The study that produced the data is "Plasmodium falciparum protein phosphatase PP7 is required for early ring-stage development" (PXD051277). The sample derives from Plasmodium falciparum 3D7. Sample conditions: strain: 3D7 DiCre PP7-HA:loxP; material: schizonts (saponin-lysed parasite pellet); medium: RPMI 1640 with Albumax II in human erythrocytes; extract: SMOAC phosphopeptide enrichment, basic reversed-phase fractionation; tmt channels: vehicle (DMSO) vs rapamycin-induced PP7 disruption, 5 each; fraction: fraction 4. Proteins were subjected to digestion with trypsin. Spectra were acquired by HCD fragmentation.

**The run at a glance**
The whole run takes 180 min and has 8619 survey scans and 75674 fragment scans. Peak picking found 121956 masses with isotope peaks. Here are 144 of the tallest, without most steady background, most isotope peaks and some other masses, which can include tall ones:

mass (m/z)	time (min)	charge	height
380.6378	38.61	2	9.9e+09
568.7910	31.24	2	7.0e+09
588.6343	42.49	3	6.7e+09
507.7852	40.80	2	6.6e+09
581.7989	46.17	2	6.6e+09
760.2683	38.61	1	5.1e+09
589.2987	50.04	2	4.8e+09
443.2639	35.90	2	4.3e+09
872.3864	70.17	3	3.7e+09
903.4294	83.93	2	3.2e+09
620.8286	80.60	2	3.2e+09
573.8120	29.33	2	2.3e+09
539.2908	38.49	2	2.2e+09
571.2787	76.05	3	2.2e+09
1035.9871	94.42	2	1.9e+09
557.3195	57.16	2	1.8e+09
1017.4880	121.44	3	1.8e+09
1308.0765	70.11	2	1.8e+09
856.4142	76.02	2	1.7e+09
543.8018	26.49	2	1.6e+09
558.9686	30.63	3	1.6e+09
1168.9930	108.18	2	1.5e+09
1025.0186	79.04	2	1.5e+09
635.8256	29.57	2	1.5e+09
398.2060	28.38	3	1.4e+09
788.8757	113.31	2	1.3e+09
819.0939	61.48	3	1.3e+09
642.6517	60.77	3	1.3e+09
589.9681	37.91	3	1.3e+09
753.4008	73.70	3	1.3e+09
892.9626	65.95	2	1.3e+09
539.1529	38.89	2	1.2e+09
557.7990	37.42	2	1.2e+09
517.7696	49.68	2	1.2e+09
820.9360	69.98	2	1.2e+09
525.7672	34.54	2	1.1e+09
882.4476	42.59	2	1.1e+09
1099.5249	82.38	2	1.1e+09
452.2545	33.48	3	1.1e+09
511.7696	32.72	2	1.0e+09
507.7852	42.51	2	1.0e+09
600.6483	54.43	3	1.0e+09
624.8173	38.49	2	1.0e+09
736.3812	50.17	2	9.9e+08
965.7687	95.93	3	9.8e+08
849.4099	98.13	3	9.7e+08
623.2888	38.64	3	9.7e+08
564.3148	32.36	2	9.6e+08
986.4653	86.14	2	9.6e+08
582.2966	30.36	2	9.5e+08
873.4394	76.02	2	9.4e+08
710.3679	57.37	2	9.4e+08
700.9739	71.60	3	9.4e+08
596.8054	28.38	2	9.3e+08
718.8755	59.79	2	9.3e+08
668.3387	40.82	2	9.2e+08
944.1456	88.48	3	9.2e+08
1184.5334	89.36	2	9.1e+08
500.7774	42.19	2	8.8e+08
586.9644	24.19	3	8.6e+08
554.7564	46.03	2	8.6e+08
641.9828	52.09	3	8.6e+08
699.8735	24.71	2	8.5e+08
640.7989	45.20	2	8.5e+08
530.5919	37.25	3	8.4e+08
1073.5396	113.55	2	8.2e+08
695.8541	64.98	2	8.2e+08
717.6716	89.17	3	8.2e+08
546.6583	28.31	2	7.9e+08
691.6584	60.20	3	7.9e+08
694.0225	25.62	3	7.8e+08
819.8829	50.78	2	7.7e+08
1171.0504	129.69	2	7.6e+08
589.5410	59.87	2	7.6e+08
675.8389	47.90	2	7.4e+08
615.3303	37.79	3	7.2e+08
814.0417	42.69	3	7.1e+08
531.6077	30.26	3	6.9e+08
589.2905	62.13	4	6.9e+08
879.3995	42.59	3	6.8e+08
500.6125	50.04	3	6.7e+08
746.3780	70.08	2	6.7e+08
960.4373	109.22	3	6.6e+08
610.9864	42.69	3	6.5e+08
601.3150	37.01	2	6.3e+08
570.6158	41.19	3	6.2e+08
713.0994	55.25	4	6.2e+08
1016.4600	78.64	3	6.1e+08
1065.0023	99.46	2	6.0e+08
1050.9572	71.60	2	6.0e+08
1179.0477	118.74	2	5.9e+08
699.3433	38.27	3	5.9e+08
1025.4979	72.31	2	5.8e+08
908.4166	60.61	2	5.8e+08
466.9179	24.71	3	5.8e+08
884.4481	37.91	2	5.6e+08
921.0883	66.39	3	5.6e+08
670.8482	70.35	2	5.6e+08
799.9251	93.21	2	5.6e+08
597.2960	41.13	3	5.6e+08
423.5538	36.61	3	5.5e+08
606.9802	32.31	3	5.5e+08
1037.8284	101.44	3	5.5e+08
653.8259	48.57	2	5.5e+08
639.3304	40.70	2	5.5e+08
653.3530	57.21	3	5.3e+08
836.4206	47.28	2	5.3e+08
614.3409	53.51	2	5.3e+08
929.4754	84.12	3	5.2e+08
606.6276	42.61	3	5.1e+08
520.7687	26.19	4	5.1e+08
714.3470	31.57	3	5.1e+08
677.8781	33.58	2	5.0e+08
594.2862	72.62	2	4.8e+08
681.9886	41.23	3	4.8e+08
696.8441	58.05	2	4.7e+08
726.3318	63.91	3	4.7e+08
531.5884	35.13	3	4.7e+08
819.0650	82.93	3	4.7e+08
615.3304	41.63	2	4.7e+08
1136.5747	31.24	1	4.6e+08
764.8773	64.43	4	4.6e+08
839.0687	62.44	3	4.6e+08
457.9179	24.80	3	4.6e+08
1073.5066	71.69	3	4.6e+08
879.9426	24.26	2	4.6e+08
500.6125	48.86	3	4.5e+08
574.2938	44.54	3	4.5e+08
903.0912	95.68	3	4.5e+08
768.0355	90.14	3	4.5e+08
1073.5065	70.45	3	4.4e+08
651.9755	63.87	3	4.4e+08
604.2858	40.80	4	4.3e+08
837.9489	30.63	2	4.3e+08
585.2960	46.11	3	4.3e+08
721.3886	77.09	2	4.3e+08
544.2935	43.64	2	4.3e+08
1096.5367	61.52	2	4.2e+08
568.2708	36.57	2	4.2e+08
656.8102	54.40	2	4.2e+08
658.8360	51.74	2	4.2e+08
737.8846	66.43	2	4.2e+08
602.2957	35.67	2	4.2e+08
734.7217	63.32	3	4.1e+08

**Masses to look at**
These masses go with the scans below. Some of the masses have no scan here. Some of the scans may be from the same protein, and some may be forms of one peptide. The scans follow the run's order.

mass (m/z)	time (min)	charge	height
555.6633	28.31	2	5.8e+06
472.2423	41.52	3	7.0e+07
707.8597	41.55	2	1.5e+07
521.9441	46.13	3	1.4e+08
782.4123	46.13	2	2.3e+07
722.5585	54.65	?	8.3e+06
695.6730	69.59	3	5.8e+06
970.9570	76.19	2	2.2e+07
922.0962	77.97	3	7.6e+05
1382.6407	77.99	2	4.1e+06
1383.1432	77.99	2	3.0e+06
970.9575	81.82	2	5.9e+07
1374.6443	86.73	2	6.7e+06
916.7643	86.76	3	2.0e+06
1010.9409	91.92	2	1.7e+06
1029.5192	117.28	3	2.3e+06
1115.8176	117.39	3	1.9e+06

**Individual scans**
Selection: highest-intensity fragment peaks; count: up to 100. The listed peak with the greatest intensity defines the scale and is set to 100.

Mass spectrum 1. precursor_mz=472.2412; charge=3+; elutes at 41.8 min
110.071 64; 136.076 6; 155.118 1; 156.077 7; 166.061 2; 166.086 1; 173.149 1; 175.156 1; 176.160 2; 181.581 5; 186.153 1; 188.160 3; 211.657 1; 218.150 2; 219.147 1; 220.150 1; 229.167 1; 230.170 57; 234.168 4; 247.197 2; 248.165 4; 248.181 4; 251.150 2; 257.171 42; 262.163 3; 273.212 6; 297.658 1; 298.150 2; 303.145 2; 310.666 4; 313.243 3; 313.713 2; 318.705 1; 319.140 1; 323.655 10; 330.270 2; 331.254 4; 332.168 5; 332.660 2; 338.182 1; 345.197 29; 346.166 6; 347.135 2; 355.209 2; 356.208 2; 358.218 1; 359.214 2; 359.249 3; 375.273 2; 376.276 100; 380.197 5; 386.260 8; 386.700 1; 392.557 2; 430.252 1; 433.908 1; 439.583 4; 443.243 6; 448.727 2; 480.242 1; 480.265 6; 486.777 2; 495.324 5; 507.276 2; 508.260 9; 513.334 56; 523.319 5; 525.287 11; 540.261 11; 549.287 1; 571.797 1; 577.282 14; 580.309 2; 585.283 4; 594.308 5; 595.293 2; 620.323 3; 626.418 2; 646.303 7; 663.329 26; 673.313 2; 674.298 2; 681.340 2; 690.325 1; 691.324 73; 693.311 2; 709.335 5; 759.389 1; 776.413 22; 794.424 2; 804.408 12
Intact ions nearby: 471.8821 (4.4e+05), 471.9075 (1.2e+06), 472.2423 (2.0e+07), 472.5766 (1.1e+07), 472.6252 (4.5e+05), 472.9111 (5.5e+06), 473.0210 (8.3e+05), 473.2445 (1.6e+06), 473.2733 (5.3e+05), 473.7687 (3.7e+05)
Peak assignments: y1 +K[TMT6plex] (376.28) | y2 +H (513.33) | y2^2 (257.17) | y3 +I (626.42) | y3^2 (313.71) | b1 +[TMT6plex]-D (345.20) | b2 +Y (508.26) | y1-17 (359.25) | y2-18 (495.32) | y6-98^2 (486.78) | b3-98 (577.28) | b4-98 (691.32) | b5-98 (804.41) | a2 (480.27) | p-98^3 (439.58) | IH internal (251.15) | imm. H (110.07) | imm. Y (136.08) | cleaved tag (230.17)
Peptide: [TMT6plex]-DYS[Phospho]NIHK[TMT6plex]
Match confidence: confident, 98%
Competing matches: -

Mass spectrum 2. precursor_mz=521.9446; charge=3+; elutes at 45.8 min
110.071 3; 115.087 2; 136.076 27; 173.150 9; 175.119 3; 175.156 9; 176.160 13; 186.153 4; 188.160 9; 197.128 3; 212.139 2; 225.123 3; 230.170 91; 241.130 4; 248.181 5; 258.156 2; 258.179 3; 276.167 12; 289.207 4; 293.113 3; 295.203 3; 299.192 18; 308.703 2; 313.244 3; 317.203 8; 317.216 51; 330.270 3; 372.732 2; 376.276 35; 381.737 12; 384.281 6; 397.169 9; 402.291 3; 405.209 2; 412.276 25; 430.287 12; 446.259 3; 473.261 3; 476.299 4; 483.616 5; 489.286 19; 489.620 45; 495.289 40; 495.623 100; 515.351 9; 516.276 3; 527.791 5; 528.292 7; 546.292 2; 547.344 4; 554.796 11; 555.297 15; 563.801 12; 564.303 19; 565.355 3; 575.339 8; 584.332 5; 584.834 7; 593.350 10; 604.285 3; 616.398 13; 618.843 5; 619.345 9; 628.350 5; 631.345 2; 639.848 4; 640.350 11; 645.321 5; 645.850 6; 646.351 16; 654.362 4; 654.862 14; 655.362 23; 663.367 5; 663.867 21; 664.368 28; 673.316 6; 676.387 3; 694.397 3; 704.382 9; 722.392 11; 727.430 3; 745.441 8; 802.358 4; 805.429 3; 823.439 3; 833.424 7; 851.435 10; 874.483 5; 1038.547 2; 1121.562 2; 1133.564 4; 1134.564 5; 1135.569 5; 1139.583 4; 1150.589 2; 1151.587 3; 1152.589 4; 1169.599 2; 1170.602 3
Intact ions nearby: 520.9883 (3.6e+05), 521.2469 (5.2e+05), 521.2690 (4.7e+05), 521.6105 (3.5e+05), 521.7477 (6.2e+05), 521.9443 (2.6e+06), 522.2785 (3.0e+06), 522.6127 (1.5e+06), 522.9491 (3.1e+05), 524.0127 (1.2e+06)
Peak assignments: y1 +K[TMT6plex] (376.28) | y3^2 +TR (317.22) | y4^2 +E (381.74) | y5^2 +E (446.26) | y6^2 +Y (527.79) | y7^2 +L (584.33) | b1 +[TMT6plex]-S[Phospho] (397.17) | b3 +LY (673.32) | b4 +E (802.36) | y2-17 (515.35) | y2-17^2 (258.18) | y3-17 (616.40) | y3-17^2 (308.70) | y4-17 (745.44) | y4-18^2 (372.73) | y5-17 (874.48) | b2-98 (412.28) | b3-98 (575.34) | b4-98 (704.38) | b5-98 (833.42) | a3 (645.32) | p-98^3 (489.29) | imm. Y (136.08) | cleaved tag (230.17) | y6^2 13C (528.29) | y7^2 13C (584.83)
Peptide: [TMT6plex]-S[Phospho]LYEETRK[TMT6plex]
Match confidence: confident, 99%
Competing matches: -

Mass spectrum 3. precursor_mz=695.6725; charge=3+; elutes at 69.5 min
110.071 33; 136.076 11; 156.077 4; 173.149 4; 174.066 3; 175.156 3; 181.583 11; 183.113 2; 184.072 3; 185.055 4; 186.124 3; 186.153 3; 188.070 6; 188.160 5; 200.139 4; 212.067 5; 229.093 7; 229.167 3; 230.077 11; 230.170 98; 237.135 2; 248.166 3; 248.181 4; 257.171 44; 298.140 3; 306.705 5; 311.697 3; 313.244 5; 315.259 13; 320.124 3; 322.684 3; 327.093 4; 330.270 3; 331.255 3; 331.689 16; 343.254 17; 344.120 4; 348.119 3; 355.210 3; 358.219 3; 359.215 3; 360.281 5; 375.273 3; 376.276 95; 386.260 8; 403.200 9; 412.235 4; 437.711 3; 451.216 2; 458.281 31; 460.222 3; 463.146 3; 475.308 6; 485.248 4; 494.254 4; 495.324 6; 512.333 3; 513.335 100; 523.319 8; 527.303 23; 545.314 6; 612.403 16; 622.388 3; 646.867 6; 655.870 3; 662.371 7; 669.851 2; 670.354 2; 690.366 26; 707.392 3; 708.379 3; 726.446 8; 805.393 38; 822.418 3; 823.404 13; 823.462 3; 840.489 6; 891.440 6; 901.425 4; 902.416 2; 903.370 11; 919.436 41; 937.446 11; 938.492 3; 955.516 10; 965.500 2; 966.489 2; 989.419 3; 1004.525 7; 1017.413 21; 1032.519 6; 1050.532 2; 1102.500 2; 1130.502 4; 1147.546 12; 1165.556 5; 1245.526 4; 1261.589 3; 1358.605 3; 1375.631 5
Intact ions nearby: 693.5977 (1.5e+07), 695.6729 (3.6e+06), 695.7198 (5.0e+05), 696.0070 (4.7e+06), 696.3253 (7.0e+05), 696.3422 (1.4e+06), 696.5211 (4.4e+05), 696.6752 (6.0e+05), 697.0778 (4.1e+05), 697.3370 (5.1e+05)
Peak assignments: y1 +K[TMT6plex] (376.28) | y2 +H (513.34) | y2^2 (257.17) | y3 +V (612.40) | y3^2 (306.71) | y4 +N (726.45) | y5 +N (840.49) | y6 +D (955.52) | b1 +[TMT6plex]-I (343.25) | b2 +D (458.28) | b5 +S[Phospho]YD (903.37) | b6 +N (1017.41) | b7 +I (1130.50) | b8 +D (1245.53) | y2-18 (495.32) | y4-17^2 (355.21) | y5-17 (823.46) | y5-17^2 (412.24) | y6-17 (938.49) | b3-98 (527.30) | b4-98 (690.37) | b5-98 (805.39) | b6-98 (919.44) | b7-98 (1032.52) | b8-98 (1147.55) | b9-98 (1261.59) | b10-98 (1375.63) | a1 (315.26) | a6 (989.42) | a7 (1102.50) | NN internal (229.09) | DN internal (230.08) | VH internal (237.14) | DNN internal (344.12) | imm. H (110.07) | imm. Y (136.08) | cleaved tag (230.17)
Peptide: [TMT6plex]-IDS[Phospho]YDNIDNNVHK[TMT6plex]
Match confidence: confident, 99%
Competing matches: -

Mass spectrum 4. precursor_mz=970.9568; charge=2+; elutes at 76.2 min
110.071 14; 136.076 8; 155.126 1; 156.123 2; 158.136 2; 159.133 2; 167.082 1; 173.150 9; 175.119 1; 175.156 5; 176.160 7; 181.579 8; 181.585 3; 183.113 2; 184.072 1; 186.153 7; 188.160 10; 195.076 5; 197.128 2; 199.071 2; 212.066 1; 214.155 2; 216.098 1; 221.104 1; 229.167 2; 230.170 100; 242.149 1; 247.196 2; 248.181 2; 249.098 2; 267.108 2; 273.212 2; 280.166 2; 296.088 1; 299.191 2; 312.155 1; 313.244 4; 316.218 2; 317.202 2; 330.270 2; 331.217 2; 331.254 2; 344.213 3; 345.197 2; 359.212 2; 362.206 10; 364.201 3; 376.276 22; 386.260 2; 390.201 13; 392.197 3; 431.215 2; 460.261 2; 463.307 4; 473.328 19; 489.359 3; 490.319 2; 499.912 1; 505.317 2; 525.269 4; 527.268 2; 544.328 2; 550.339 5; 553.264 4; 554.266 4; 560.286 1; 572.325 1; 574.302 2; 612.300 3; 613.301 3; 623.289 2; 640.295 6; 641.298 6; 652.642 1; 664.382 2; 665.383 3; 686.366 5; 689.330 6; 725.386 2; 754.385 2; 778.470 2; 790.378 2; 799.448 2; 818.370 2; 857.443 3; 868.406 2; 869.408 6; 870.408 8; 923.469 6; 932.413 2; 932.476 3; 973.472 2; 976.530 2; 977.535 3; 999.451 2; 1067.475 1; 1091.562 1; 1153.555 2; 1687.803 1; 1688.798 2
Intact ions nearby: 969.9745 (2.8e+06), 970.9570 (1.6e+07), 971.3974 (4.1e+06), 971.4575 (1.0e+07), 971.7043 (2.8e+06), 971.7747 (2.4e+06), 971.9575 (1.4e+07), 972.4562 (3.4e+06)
Peak assignments: y1 +K[TMT6plex] (376.28) | y2 +S (463.31) | y3 +S (550.34) | y4 +N (664.38) | b1 +[TMT6plex]-C[Carbamidomethyl] (390.20) | b2 +Y (553.26) | b3 +S (640.30) | b5 +ID (868.41) | a1 (362.21) | a2 (525.27) | a3 (612.30) | imm. Y (136.08) | cleaved tag (230.17)
Peptide: [TMT6plex]-C[Carbamidomethyl]YSIDES[Phospho]LNSSK[TMT6plex]
Match confidence: confident, 99%
Competing matches: -

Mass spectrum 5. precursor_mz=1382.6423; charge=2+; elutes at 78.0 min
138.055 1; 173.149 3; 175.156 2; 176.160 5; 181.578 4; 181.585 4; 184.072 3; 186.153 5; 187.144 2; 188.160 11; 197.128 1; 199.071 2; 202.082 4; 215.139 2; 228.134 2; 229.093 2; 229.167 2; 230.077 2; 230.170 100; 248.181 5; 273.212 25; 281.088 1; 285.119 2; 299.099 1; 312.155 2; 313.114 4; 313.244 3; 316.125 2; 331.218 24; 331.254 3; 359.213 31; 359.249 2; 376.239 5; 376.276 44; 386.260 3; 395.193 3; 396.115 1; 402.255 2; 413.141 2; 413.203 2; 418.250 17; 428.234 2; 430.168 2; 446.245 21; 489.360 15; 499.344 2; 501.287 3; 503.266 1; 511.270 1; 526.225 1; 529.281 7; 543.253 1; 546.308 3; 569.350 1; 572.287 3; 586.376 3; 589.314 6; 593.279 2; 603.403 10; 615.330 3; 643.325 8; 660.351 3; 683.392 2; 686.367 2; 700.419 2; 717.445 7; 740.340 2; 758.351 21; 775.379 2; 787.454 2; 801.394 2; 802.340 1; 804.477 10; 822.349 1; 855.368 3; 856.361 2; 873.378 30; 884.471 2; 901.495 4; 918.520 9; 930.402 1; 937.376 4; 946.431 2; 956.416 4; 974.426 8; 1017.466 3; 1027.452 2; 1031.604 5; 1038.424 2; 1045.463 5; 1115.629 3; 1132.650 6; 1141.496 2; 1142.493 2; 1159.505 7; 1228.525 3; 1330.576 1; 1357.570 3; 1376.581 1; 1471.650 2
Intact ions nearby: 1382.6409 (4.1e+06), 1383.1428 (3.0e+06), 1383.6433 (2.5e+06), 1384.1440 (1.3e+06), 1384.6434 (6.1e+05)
Peak assignments: y1 +K[TMT6plex] (376.28) | y2 +I (489.36) | y3 +N (603.40) | y4 +N (717.45) | y5 +S (804.48) | y6 +N (918.52) | y7 +L (1031.60) | y8 +T (1132.65) | b1 +[TMT6plex]-E (359.21) | b2 +S (446.25) | b3 +M[Oxidation] (593.28) | b5 +ND (822.35) | b6 +D (937.38) | b7 +T (1038.42) | y1-17 (359.25) | y3-17 (586.38) | y4-17 (700.42) | y5-17 (787.45) | y6-17 (901.50) | y8-17 (1115.63) | b2-18 (428.23) | b3-64 (529.28) | b4-64 (643.33) | b5-64 (758.35) | b6-64 (873.38) | b7-64 (974.43) | b8-64 (1045.46) | b9-64 (1159.51) | a1 (331.22) | a2 (418.25) | NSN internal (316.13) | NSNN internal (430.17) | cleaved tag (230.17)
Peptide: [TMT6plex]-ESM[Oxidation]NDDTANS[Phospho]EITLNSNNIK[TMT6plex]
Match confidence: fairly confident, 90%
Competing matches: [TMT6plex]-ESM[Oxidation]NDDT[Phospho]ANSEITLNSNNIK[TMT6plex] (doubtful, 5%)
Too few site-determining ions to place the modification firmly.

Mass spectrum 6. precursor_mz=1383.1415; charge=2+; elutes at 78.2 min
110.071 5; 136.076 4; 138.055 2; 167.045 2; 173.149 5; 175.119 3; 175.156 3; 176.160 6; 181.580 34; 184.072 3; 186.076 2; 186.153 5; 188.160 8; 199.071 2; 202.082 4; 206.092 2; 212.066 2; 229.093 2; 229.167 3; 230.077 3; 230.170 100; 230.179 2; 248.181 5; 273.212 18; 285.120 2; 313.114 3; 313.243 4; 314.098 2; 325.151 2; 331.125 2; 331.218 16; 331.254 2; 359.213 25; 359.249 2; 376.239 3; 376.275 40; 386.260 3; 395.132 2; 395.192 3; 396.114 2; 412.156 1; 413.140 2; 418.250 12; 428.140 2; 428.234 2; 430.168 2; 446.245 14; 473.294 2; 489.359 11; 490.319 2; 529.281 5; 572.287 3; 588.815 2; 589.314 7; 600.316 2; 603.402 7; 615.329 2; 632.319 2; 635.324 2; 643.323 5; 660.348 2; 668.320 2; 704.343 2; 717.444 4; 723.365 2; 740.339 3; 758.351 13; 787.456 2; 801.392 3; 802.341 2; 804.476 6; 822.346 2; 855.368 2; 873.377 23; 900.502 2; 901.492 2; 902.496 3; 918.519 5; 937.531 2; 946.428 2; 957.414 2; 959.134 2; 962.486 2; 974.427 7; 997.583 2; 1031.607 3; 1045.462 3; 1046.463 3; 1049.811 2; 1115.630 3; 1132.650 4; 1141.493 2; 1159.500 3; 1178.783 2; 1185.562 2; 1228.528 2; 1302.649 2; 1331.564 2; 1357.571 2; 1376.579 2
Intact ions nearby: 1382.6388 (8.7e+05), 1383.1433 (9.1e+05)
Peak assignments: y1 +K[TMT6plex] (376.28) | y2 +I (489.36) | y3 +N (603.40) | y4 +N (717.44) | y5 +S (804.48) | y6 +N (918.52) | y7 +L (1031.61) | y8 +T (1132.65) | b1 +[TMT6plex]-E (359.21) | b2 +S (446.25) | b5 +M[Oxidation]ND (822.35) | y1-17 (359.25) | y5-17 (787.46) | y6-18 (900.50) | y6-17 (901.49) | y8-17 (1115.63) | b2-18 (428.23) | b3-64 (529.28) | b4-64 (643.32) | b5-64 (758.35) | b6-64 (873.38) | b7-64 (974.43) | b8-64 (1045.46) | b9-64 (1159.50) | a1 (331.22) | a2 (418.25) | NSNN internal (430.17) | cleaved tag (230.17) | y6-17 13C (902.50) | b8-64 13C (1046.46)
Peptide: [TMT6plex]-ESM[Oxidation]NDDTANS[Phospho]EITLNSNNIK[TMT6plex] isolated at M+1
Match confidence: tentative, 50%
Competing matches: [TMT6plex]-ESM[Oxidation]NDDT[Phospho]ANSEITLNSNNIK[TMT6plex] isolated at M+1 (tentative, 45%)
Too few site-determining ions to place the modification firmly.

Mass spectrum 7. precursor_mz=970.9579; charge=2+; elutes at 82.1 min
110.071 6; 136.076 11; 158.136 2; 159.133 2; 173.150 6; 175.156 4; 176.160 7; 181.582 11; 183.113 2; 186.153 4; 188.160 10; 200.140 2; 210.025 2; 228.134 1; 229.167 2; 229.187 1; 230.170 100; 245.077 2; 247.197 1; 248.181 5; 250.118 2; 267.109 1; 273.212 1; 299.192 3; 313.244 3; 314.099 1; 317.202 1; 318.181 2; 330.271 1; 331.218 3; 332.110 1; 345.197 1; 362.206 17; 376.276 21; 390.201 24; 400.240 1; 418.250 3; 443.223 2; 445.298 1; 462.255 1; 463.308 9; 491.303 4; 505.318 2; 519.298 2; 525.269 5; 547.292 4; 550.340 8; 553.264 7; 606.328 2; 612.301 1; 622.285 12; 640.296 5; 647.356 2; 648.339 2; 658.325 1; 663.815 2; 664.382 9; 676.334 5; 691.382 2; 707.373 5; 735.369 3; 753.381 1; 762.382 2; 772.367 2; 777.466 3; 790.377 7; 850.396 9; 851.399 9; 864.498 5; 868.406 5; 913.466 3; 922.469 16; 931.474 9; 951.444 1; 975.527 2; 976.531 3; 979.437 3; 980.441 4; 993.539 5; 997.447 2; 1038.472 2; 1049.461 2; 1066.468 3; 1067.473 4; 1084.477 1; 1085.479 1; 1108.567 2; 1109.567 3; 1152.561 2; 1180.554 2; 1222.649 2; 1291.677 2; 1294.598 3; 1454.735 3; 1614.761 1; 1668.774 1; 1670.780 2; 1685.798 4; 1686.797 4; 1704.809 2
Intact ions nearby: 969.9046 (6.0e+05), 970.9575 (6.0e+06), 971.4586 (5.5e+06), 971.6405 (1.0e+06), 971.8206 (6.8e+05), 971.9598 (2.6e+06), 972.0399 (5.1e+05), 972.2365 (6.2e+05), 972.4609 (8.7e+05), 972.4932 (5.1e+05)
The same precursor as scan 4, but 6 min later. A modification may sit on another residue here, which would move the fragments between the two sites. The peaks in common include scan 4's b1, b2, y1, y2, y3 and y4.
Peak assignments: y1 +K[TMT6plex] (376.28) | y2 +S (463.31) | y3 +S (550.34) | y4 +N (664.38) | y5 +L (777.47) | y6 +S (864.50) | y7 +E (993.54) | y8 +D (1108.57) | b1 +[TMT6plex]-C[Carbamidomethyl] (390.20) | b2 +Y (553.26) | y2-18 (445.30) | y4-17 (647.36) | y7-18 (975.53) | b3-98 (622.29) | b4-98 (735.37) | b5-98 (850.40) | b6-98 (979.44) | b7-98 (1066.47) | a1 (362.21) | a2 (525.27) | DES-18 internal (314.10) | DES internal (332.11) | imm. Y (136.08) | cleaved tag (230.17) | b5-98 13C (851.40) | y7-18 13C (976.53) | y8 13C (1109.57)
Peptide: [TMT6plex]-C[Carbamidomethyl]YS[Phospho]IDESLNSSK[TMT6plex]
Match confidence: fairly confident, 95%
Competing matches: -

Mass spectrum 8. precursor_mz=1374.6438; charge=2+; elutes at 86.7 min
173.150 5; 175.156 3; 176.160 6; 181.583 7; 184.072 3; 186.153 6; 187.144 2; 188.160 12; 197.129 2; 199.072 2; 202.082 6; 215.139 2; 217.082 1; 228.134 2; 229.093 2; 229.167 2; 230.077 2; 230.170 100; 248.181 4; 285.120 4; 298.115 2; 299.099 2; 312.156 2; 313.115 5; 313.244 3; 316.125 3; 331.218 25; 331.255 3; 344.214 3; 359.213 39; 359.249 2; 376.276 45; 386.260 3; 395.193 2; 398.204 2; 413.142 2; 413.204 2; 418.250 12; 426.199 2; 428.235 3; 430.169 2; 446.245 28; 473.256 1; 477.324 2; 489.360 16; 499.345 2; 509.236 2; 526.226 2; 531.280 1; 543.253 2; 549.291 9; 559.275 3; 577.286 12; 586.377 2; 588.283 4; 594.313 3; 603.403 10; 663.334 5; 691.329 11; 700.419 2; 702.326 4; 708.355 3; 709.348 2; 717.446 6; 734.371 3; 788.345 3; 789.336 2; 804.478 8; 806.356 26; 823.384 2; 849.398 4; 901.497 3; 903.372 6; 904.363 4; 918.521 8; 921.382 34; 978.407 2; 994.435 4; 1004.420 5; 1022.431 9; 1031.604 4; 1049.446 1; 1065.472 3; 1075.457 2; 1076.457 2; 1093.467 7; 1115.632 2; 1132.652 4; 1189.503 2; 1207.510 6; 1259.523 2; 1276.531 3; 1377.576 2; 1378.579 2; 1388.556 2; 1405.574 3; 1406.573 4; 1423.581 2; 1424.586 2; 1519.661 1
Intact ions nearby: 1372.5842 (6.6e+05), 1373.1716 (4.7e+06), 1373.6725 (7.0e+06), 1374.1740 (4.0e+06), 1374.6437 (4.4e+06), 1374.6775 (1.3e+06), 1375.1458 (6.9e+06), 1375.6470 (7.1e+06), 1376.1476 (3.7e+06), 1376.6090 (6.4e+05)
Against scan 5, this peptide measures about 16.00 Da lighter. Recurring here: scan 5's y1, y2, y3, y4, y5, y6, y7 and y8. Shifted by that mass: scan 5's b3 to 577.29, b5 to 806.36, b6 to 921.38, b7 to 1022.43.
Peak assignments: y1 +K[TMT6plex] (376.28) | y2 +I (489.36) | y3 +N (603.40) | y4 +N (717.45) | y5 +S (804.48) | y6 +N (918.52) | y7 +L (1031.60) | y8 +T (1132.65) | b1 +[TMT6plex]-E (359.21) | b2 +S (446.25) | b3 +M (577.29) | b4 +N (691.33) | b5 +D (806.36) | b6 +D (921.38) | b7 +T (1022.43) | b8 +A (1093.47) | b9 +N (1207.51) | y1-17 (359.25) | y3-17 (586.38) | y4-17 (700.42) | y6-17 (901.50) | y8-17 (1115.63) | b2-18 (428.24) | b3-18 (559.28) | b5-18 (788.35) | b5-17 (789.34) | b6-18 (903.37) | b6-17 (904.36) | b7-18 (1004.42) | b8-18 (1075.46) | b9-18 (1189.50) | b10-98 (1276.53) | b11-98 (1405.57) | a1 (331.22) | a2 (418.25) | a3 (549.29) | a4 (663.33) | a7 (994.44) | a8 (1065.47) | NS-18 internal (184.07) | IT-28 internal (187.14) | IT-18 internal (197.13) | DT-18 internal (199.07) | NS internal (202.08) | IT internal (215.14) | DT internal (217.08) | LN internal (228.13) | NN internal (229.09) | ND internal (230.08) | NSN-18 internal (298.12) | NSN internal (316.13) | NSNN internal (430.17) | cleaved tag (230.17) | b8-18 13C (1076.46) | b11-98 13C (1406.57)
Peptide: [TMT6plex]-ESMNDDTANS[Phospho]EITLNSNNIK[TMT6plex]
Match confidence: fairly confident, 95%
Competing matches: -

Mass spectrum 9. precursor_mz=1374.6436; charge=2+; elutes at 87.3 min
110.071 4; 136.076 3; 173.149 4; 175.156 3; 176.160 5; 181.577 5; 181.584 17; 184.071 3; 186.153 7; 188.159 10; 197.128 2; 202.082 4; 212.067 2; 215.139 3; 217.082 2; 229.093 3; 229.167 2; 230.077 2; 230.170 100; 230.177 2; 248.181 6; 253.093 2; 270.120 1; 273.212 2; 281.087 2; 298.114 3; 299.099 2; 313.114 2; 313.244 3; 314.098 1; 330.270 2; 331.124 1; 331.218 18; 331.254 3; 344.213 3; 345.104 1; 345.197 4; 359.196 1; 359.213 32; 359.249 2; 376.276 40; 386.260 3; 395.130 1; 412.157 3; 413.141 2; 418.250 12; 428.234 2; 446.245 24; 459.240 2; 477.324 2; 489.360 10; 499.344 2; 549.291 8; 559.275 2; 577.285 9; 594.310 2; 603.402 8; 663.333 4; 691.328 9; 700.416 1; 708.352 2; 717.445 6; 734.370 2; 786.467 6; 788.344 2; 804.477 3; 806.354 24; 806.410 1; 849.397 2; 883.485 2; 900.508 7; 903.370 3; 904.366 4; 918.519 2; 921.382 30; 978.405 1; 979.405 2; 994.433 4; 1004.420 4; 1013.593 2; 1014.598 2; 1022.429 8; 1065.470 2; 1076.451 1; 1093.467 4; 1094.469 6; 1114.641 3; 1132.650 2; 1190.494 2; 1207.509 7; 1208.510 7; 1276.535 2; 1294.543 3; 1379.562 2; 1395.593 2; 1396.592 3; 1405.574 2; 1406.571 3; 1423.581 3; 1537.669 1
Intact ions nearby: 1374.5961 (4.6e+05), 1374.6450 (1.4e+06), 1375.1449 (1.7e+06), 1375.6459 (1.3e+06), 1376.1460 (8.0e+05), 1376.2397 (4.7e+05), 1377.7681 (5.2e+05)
Same precursor as scan 8. A modification may sit on another residue here, which would move the fragments between the two sites. The peaks in common include scan 8's b8, b9, y1, y2, y3, y4, y5 and y6.
Peak assignments: y1 +K[TMT6plex] (376.28) | y2 +I (489.36) | y3 +N (603.40) | y4 +N (717.45) | y5 +S (804.48) | y6 +N (918.52) | b1 +[TMT6plex]-E (359.21) | b2 +S (446.25) | b3 +M (577.29) | b4 +N (691.33) | b5 +D (806.35) | b6 +D (921.38) | b7 +T (1022.43) | b8 +A (1093.47) | b9 +N (1207.51) | b10 +S (1294.54) | b11 +E (1423.58) | y1-17 (359.25) | y4-17 (700.42) | y5-18 (786.47) | y6-18 (900.51) | y7-18 (1013.59) | y8-98 (1114.64) | b2-18 (428.23) | b3-18 (559.28) | b5-18 (788.34) | b6-18 (903.37) | b7-18 (1004.42) | b10-18 (1276.54) | b11-18 (1405.57) | a1 (331.22) | a2 (418.25) | a3 (549.29) | a4 (663.33) | a7 (994.43) | a8 (1065.47) | a11 (1395.59) | NS-18 internal (184.07) | NS internal (202.08) | DT internal (217.08) | NN internal (229.09) | ND internal (230.08) | NSE-18 internal (313.11) | NSE internal (331.12) | NDD internal (345.10) | cleaved tag (230.17) | y7-18 13C (1014.60) | b8 13C (1094.47) | b9 13C (1208.51) | b11-18 13C (1406.57)
Peptide: [TMT6plex]-ESMNDDTANSEIT[Phospho]LNSNNIK[TMT6plex]
Match confidence: tentative, 55%
Competing matches: [TMT6plex]-ESMNDDTANSEITLNS[Phospho]NNIK[TMT6plex] (tentative, 40%)
Too few site-determining ions to place the modification firmly.

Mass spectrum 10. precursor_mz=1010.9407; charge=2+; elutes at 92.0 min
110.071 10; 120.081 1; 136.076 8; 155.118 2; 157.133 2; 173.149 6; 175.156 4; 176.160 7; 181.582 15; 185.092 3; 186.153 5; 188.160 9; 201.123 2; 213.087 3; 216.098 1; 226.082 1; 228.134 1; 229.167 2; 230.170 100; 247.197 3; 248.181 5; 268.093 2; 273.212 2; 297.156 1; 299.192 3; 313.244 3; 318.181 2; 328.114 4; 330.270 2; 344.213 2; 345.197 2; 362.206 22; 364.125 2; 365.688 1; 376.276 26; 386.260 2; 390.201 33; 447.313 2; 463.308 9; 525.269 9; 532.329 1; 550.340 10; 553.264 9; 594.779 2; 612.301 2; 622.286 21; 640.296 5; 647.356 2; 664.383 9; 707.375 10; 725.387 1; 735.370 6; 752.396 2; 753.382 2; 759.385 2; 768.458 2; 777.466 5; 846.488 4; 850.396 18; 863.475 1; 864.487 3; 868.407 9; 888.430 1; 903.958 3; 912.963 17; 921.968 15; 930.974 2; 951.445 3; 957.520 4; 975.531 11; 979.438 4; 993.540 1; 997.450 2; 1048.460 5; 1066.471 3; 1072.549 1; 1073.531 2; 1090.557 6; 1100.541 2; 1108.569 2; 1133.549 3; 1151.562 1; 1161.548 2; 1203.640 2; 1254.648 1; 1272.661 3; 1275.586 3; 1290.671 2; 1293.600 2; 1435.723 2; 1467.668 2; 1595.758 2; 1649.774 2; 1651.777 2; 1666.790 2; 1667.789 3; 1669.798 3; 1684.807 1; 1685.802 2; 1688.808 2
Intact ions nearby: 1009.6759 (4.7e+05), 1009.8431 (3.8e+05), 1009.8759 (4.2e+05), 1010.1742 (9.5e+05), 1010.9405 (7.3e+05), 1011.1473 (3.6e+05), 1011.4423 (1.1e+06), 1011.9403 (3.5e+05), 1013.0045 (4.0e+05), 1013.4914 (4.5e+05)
Against scan 7, this peptide measures about 79.97 Da heavier. Recurring here: that scan's b1, b2, y1, y2, y3, y4 and y5.
Peak assignments: y1 +K[TMT6plex] (376.28) | y2 +S (463.31) | y3 +S (550.34) | y4 +N (664.38) | y5 +L (777.47) | b1 +[TMT6plex]-C[Carbamidomethyl] (390.20) | b2 +Y (553.26) | y3-18 (532.33) | y4-17 (647.36) | y6-98 (846.49) | y7-98 (975.53) | y8-98 (1090.56) | y9-98 (1203.64) | b3-98 (622.29) | b4-98 (735.37) | b5-98 (850.40) | b6-98 (979.44) | a1 (362.21) | a2 (525.27) | imm. Y (136.08) | cleaved tag (230.17)
Peptide: [TMT6plex]-C[Carbamidomethyl]YS[Phospho]IDES[Phospho]LNSSK[TMT6plex]
Match confidence: confident, 99%
Competing matches: -

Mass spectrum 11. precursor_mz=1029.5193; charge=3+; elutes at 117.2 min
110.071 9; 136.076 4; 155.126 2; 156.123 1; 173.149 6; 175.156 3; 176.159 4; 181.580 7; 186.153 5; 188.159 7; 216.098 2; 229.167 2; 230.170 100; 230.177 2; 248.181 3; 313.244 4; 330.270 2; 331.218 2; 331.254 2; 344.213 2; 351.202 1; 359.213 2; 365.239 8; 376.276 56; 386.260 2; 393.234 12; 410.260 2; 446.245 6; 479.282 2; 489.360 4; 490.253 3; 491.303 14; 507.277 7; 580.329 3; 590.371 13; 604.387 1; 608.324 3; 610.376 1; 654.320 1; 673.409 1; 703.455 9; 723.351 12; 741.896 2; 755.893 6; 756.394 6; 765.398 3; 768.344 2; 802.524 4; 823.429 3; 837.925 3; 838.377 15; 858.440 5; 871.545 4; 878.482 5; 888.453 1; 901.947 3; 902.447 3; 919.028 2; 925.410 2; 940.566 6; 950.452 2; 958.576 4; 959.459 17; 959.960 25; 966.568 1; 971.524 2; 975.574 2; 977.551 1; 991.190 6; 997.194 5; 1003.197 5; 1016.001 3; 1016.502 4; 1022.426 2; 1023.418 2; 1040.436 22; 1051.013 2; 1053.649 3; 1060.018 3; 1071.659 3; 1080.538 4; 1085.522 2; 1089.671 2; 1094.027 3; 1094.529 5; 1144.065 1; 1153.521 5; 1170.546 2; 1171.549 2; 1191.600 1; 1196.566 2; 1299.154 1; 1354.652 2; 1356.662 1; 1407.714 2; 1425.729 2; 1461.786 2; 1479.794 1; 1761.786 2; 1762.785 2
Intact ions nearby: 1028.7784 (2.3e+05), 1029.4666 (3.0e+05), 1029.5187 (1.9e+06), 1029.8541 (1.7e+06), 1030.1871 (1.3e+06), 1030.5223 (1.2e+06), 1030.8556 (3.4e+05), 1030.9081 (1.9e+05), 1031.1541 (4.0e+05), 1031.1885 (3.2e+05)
Peak assignments: y1 +K[TMT6plex] (376.28) | y2 +D (491.30) | y3 +V (590.37) | y4 +I (703.46) | y5 +V (802.52) | b1 +[TMT6plex]-Y (393.23) | b2 +N (507.28) | b3 +T (608.32) | b4 +D (723.35) | b5 +D (838.38) | b6 +S (925.41) | b7 +D (1040.44) | b8 +I (1153.52) | b9^2 +K[TMT6plex] (755.89) | b11^2 +YE (901.95) | b12^2 +D (959.46) | b13^2 +I (1016.00) | y6-98 (871.55) | y7-98 (958.58) | y8-98 (1071.66) | b2-17 (490.25) | b7-18 (1022.43) | b7-17 (1023.42) | b12-18^2 (950.45) | b14-17^2 (1051.01) | b15-98^2 (1094.03) | a1 (365.24) | a2 (479.28) | a3 (580.33) | NT internal (216.10) | SDIK[TMT6plex] internal (673.41) | K[TMT6plex]YED internal (765.40) | imm. Y (136.08) | cleaved tag (230.17) | b9^2 13C (756.39) | b11^2 13C (902.45) | b12^2 13C (959.96) | b13^2 13C (1016.50) | b15-98^2 13C (1094.53)
Peptide: [TMT6plex]-YNTDDSDIK[TMT6plex]YEDISS[Phospho]VIVDK[TMT6plex]
Match confidence: fairly confident, 85%
Competing matches: [TMT6plex]-YNTDDSDIK[TMT6plex]YEDIS[Phospho]SVIVDK[TMT6plex] (doubtful, 15%)
Too few site-determining ions to place the modification firmly.

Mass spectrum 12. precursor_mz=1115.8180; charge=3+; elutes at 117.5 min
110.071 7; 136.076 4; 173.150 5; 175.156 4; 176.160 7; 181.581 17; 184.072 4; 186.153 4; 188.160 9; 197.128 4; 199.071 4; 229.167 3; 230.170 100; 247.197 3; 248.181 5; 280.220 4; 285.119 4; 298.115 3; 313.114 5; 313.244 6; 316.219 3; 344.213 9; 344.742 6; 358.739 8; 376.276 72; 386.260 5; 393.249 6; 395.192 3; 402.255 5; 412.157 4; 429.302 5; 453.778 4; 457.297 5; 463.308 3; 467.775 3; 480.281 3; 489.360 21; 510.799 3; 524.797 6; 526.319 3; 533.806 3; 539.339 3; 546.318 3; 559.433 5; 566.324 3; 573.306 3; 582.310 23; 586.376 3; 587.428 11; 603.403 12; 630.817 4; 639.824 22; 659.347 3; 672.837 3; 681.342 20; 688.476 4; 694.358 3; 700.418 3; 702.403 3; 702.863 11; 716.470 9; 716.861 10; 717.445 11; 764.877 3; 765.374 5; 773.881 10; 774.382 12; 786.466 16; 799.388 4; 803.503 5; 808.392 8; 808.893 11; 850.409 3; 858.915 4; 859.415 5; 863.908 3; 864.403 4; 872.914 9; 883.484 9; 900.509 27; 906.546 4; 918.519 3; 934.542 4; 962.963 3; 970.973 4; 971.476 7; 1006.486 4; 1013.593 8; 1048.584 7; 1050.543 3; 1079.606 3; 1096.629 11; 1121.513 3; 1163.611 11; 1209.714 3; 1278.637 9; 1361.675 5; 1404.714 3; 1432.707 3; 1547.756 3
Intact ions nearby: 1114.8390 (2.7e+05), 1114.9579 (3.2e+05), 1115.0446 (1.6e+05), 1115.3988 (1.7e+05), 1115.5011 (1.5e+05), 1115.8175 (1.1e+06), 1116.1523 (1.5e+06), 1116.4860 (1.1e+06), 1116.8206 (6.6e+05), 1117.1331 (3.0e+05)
Compared with scan 8, this peptide measures about 597.16 Da heavier. Shared peaks include scan 8's y1, y2, y3 and y4.
Peak assignments: y1 +K[TMT6plex] (376.28) | y2 +I (489.36) | y3 +N (603.40) | y4 +N (717.45) | b1 +[TMT6plex]-K[TMT6plex] (587.43) | b2 +E (716.47) | b2^2 (358.74) | b3 +S (803.50) | b3^2 (402.26) | b4 +M (934.54) | b4^2 (467.78) | b5 +N (1048.58) | b5^2 (524.80) | b6 +D (1163.61) | b6^2 (582.31) | b7 +D (1278.64) | b7^2 (639.82) | y3-17 (586.38) | y4-17 (700.42) | y6-98 (900.51) | y7-98 (1013.59) | b3-18^2 (393.25) | b6-18^2 (573.31) | b7-18^2 (630.82) | b8-98 (1361.68) | b8-98^2 (681.34) | b9-98 (1432.71) | b9-98^2 (716.86) | b10-98^2 (773.88) | a1 (559.43) | a2 (688.48) | a4 (906.55) | cleaved tag (230.17) | b10-98^2 13C (774.38)
Peptide: [TMT6plex]-K[TMT6plex]ESMNDDT[Phospho]ANS[Phospho]EIT[Phospho]LNS[Phospho]NNIK[TMT6plex]
Match confidence: confident, 99%
Competing matches: -

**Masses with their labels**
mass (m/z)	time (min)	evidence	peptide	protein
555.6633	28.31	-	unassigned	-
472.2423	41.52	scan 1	[TMT6plex]-DYS[Phospho]NIHK[TMT6plex]	START domain-containing protein (Q8I341)
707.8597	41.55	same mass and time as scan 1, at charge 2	[TMT6plex]-DYS[Phospho]NIHK[TMT6plex]	START domain-containing protein (Q8I341)
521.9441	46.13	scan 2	[TMT6plex]-S[Phospho]LYEETRK[TMT6plex]	START domain-containing protein (Q8I341)
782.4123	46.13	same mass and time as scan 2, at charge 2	[TMT6plex]-S[Phospho]LYEETRK[TMT6plex]	START domain-containing protein (Q8I341)
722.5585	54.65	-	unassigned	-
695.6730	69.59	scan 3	[TMT6plex]-IDS[Phospho]YDNIDNNVHK[TMT6plex]	START domain-containing protein (Q8I341)
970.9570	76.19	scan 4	[TMT6plex]-C[Carbamidomethyl]YSIDES[Phospho]LNSSK[TMT6plex]	START domain-containing protein (Q8I341)
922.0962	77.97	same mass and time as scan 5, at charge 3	[TMT6plex]-ESM[Oxidation]NDDTANS[Phospho]EITLNSNNIK[TMT6plex] (site uncertain)	START domain-containing protein (Q8I341)
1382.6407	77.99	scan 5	[TMT6plex]-ESM[Oxidation]NDDTANS[Phospho]EITLNSNNIK[TMT6plex] (site uncertain)	START domain-containing protein (Q8I341)
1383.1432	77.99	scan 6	[TMT6plex]-ESM[Oxidation]NDDTANS[Phospho]EITLNSNNIK[TMT6plex] isolated at M+1 (site uncertain)	START domain-containing protein (Q8I341)
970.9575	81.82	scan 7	[TMT6plex]-C[Carbamidomethyl]YS[Phospho]IDESLNSSK[TMT6plex]	START domain-containing protein (Q8I341)
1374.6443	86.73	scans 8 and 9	[TMT6plex]-ESMNDDTANS[Phospho]EITLNSNNIK[TMT6plex]	START domain-containing protein (Q8I341)
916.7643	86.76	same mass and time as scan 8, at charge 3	[TMT6plex]-ESMNDDTANS[Phospho]EITLNSNNIK[TMT6plex]	START domain-containing protein (Q8I341)
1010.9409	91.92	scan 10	[TMT6plex]-C[Carbamidomethyl]YS[Phospho]IDES[Phospho]LNSSK[TMT6plex]	START domain-containing protein (Q8I341)
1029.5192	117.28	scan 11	[TMT6plex]-YNTDDSDIK[TMT6plex]YEDISS[Phospho]VIVDK[TMT6plex] (site uncertain)	START domain-containing protein (Q8I341)
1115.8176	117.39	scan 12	[TMT6plex]-K[TMT6plex]ESMNDDT[Phospho]ANS[Phospho]EIT[Phospho]LNS[Phospho]NNIK[TMT6plex]	START domain-containing protein (Q8I341)

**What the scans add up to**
- Scans 1, 2, 3, 4, 5, 6, 7, 8, 9, 10, 11 and 12: 7 peptides of START domain-containing protein (PF3D7_0911100, Q8I341). These scans cover residues 354-374, 430-449, 499-506, 734-745 and 803-822 of its 1165 residues.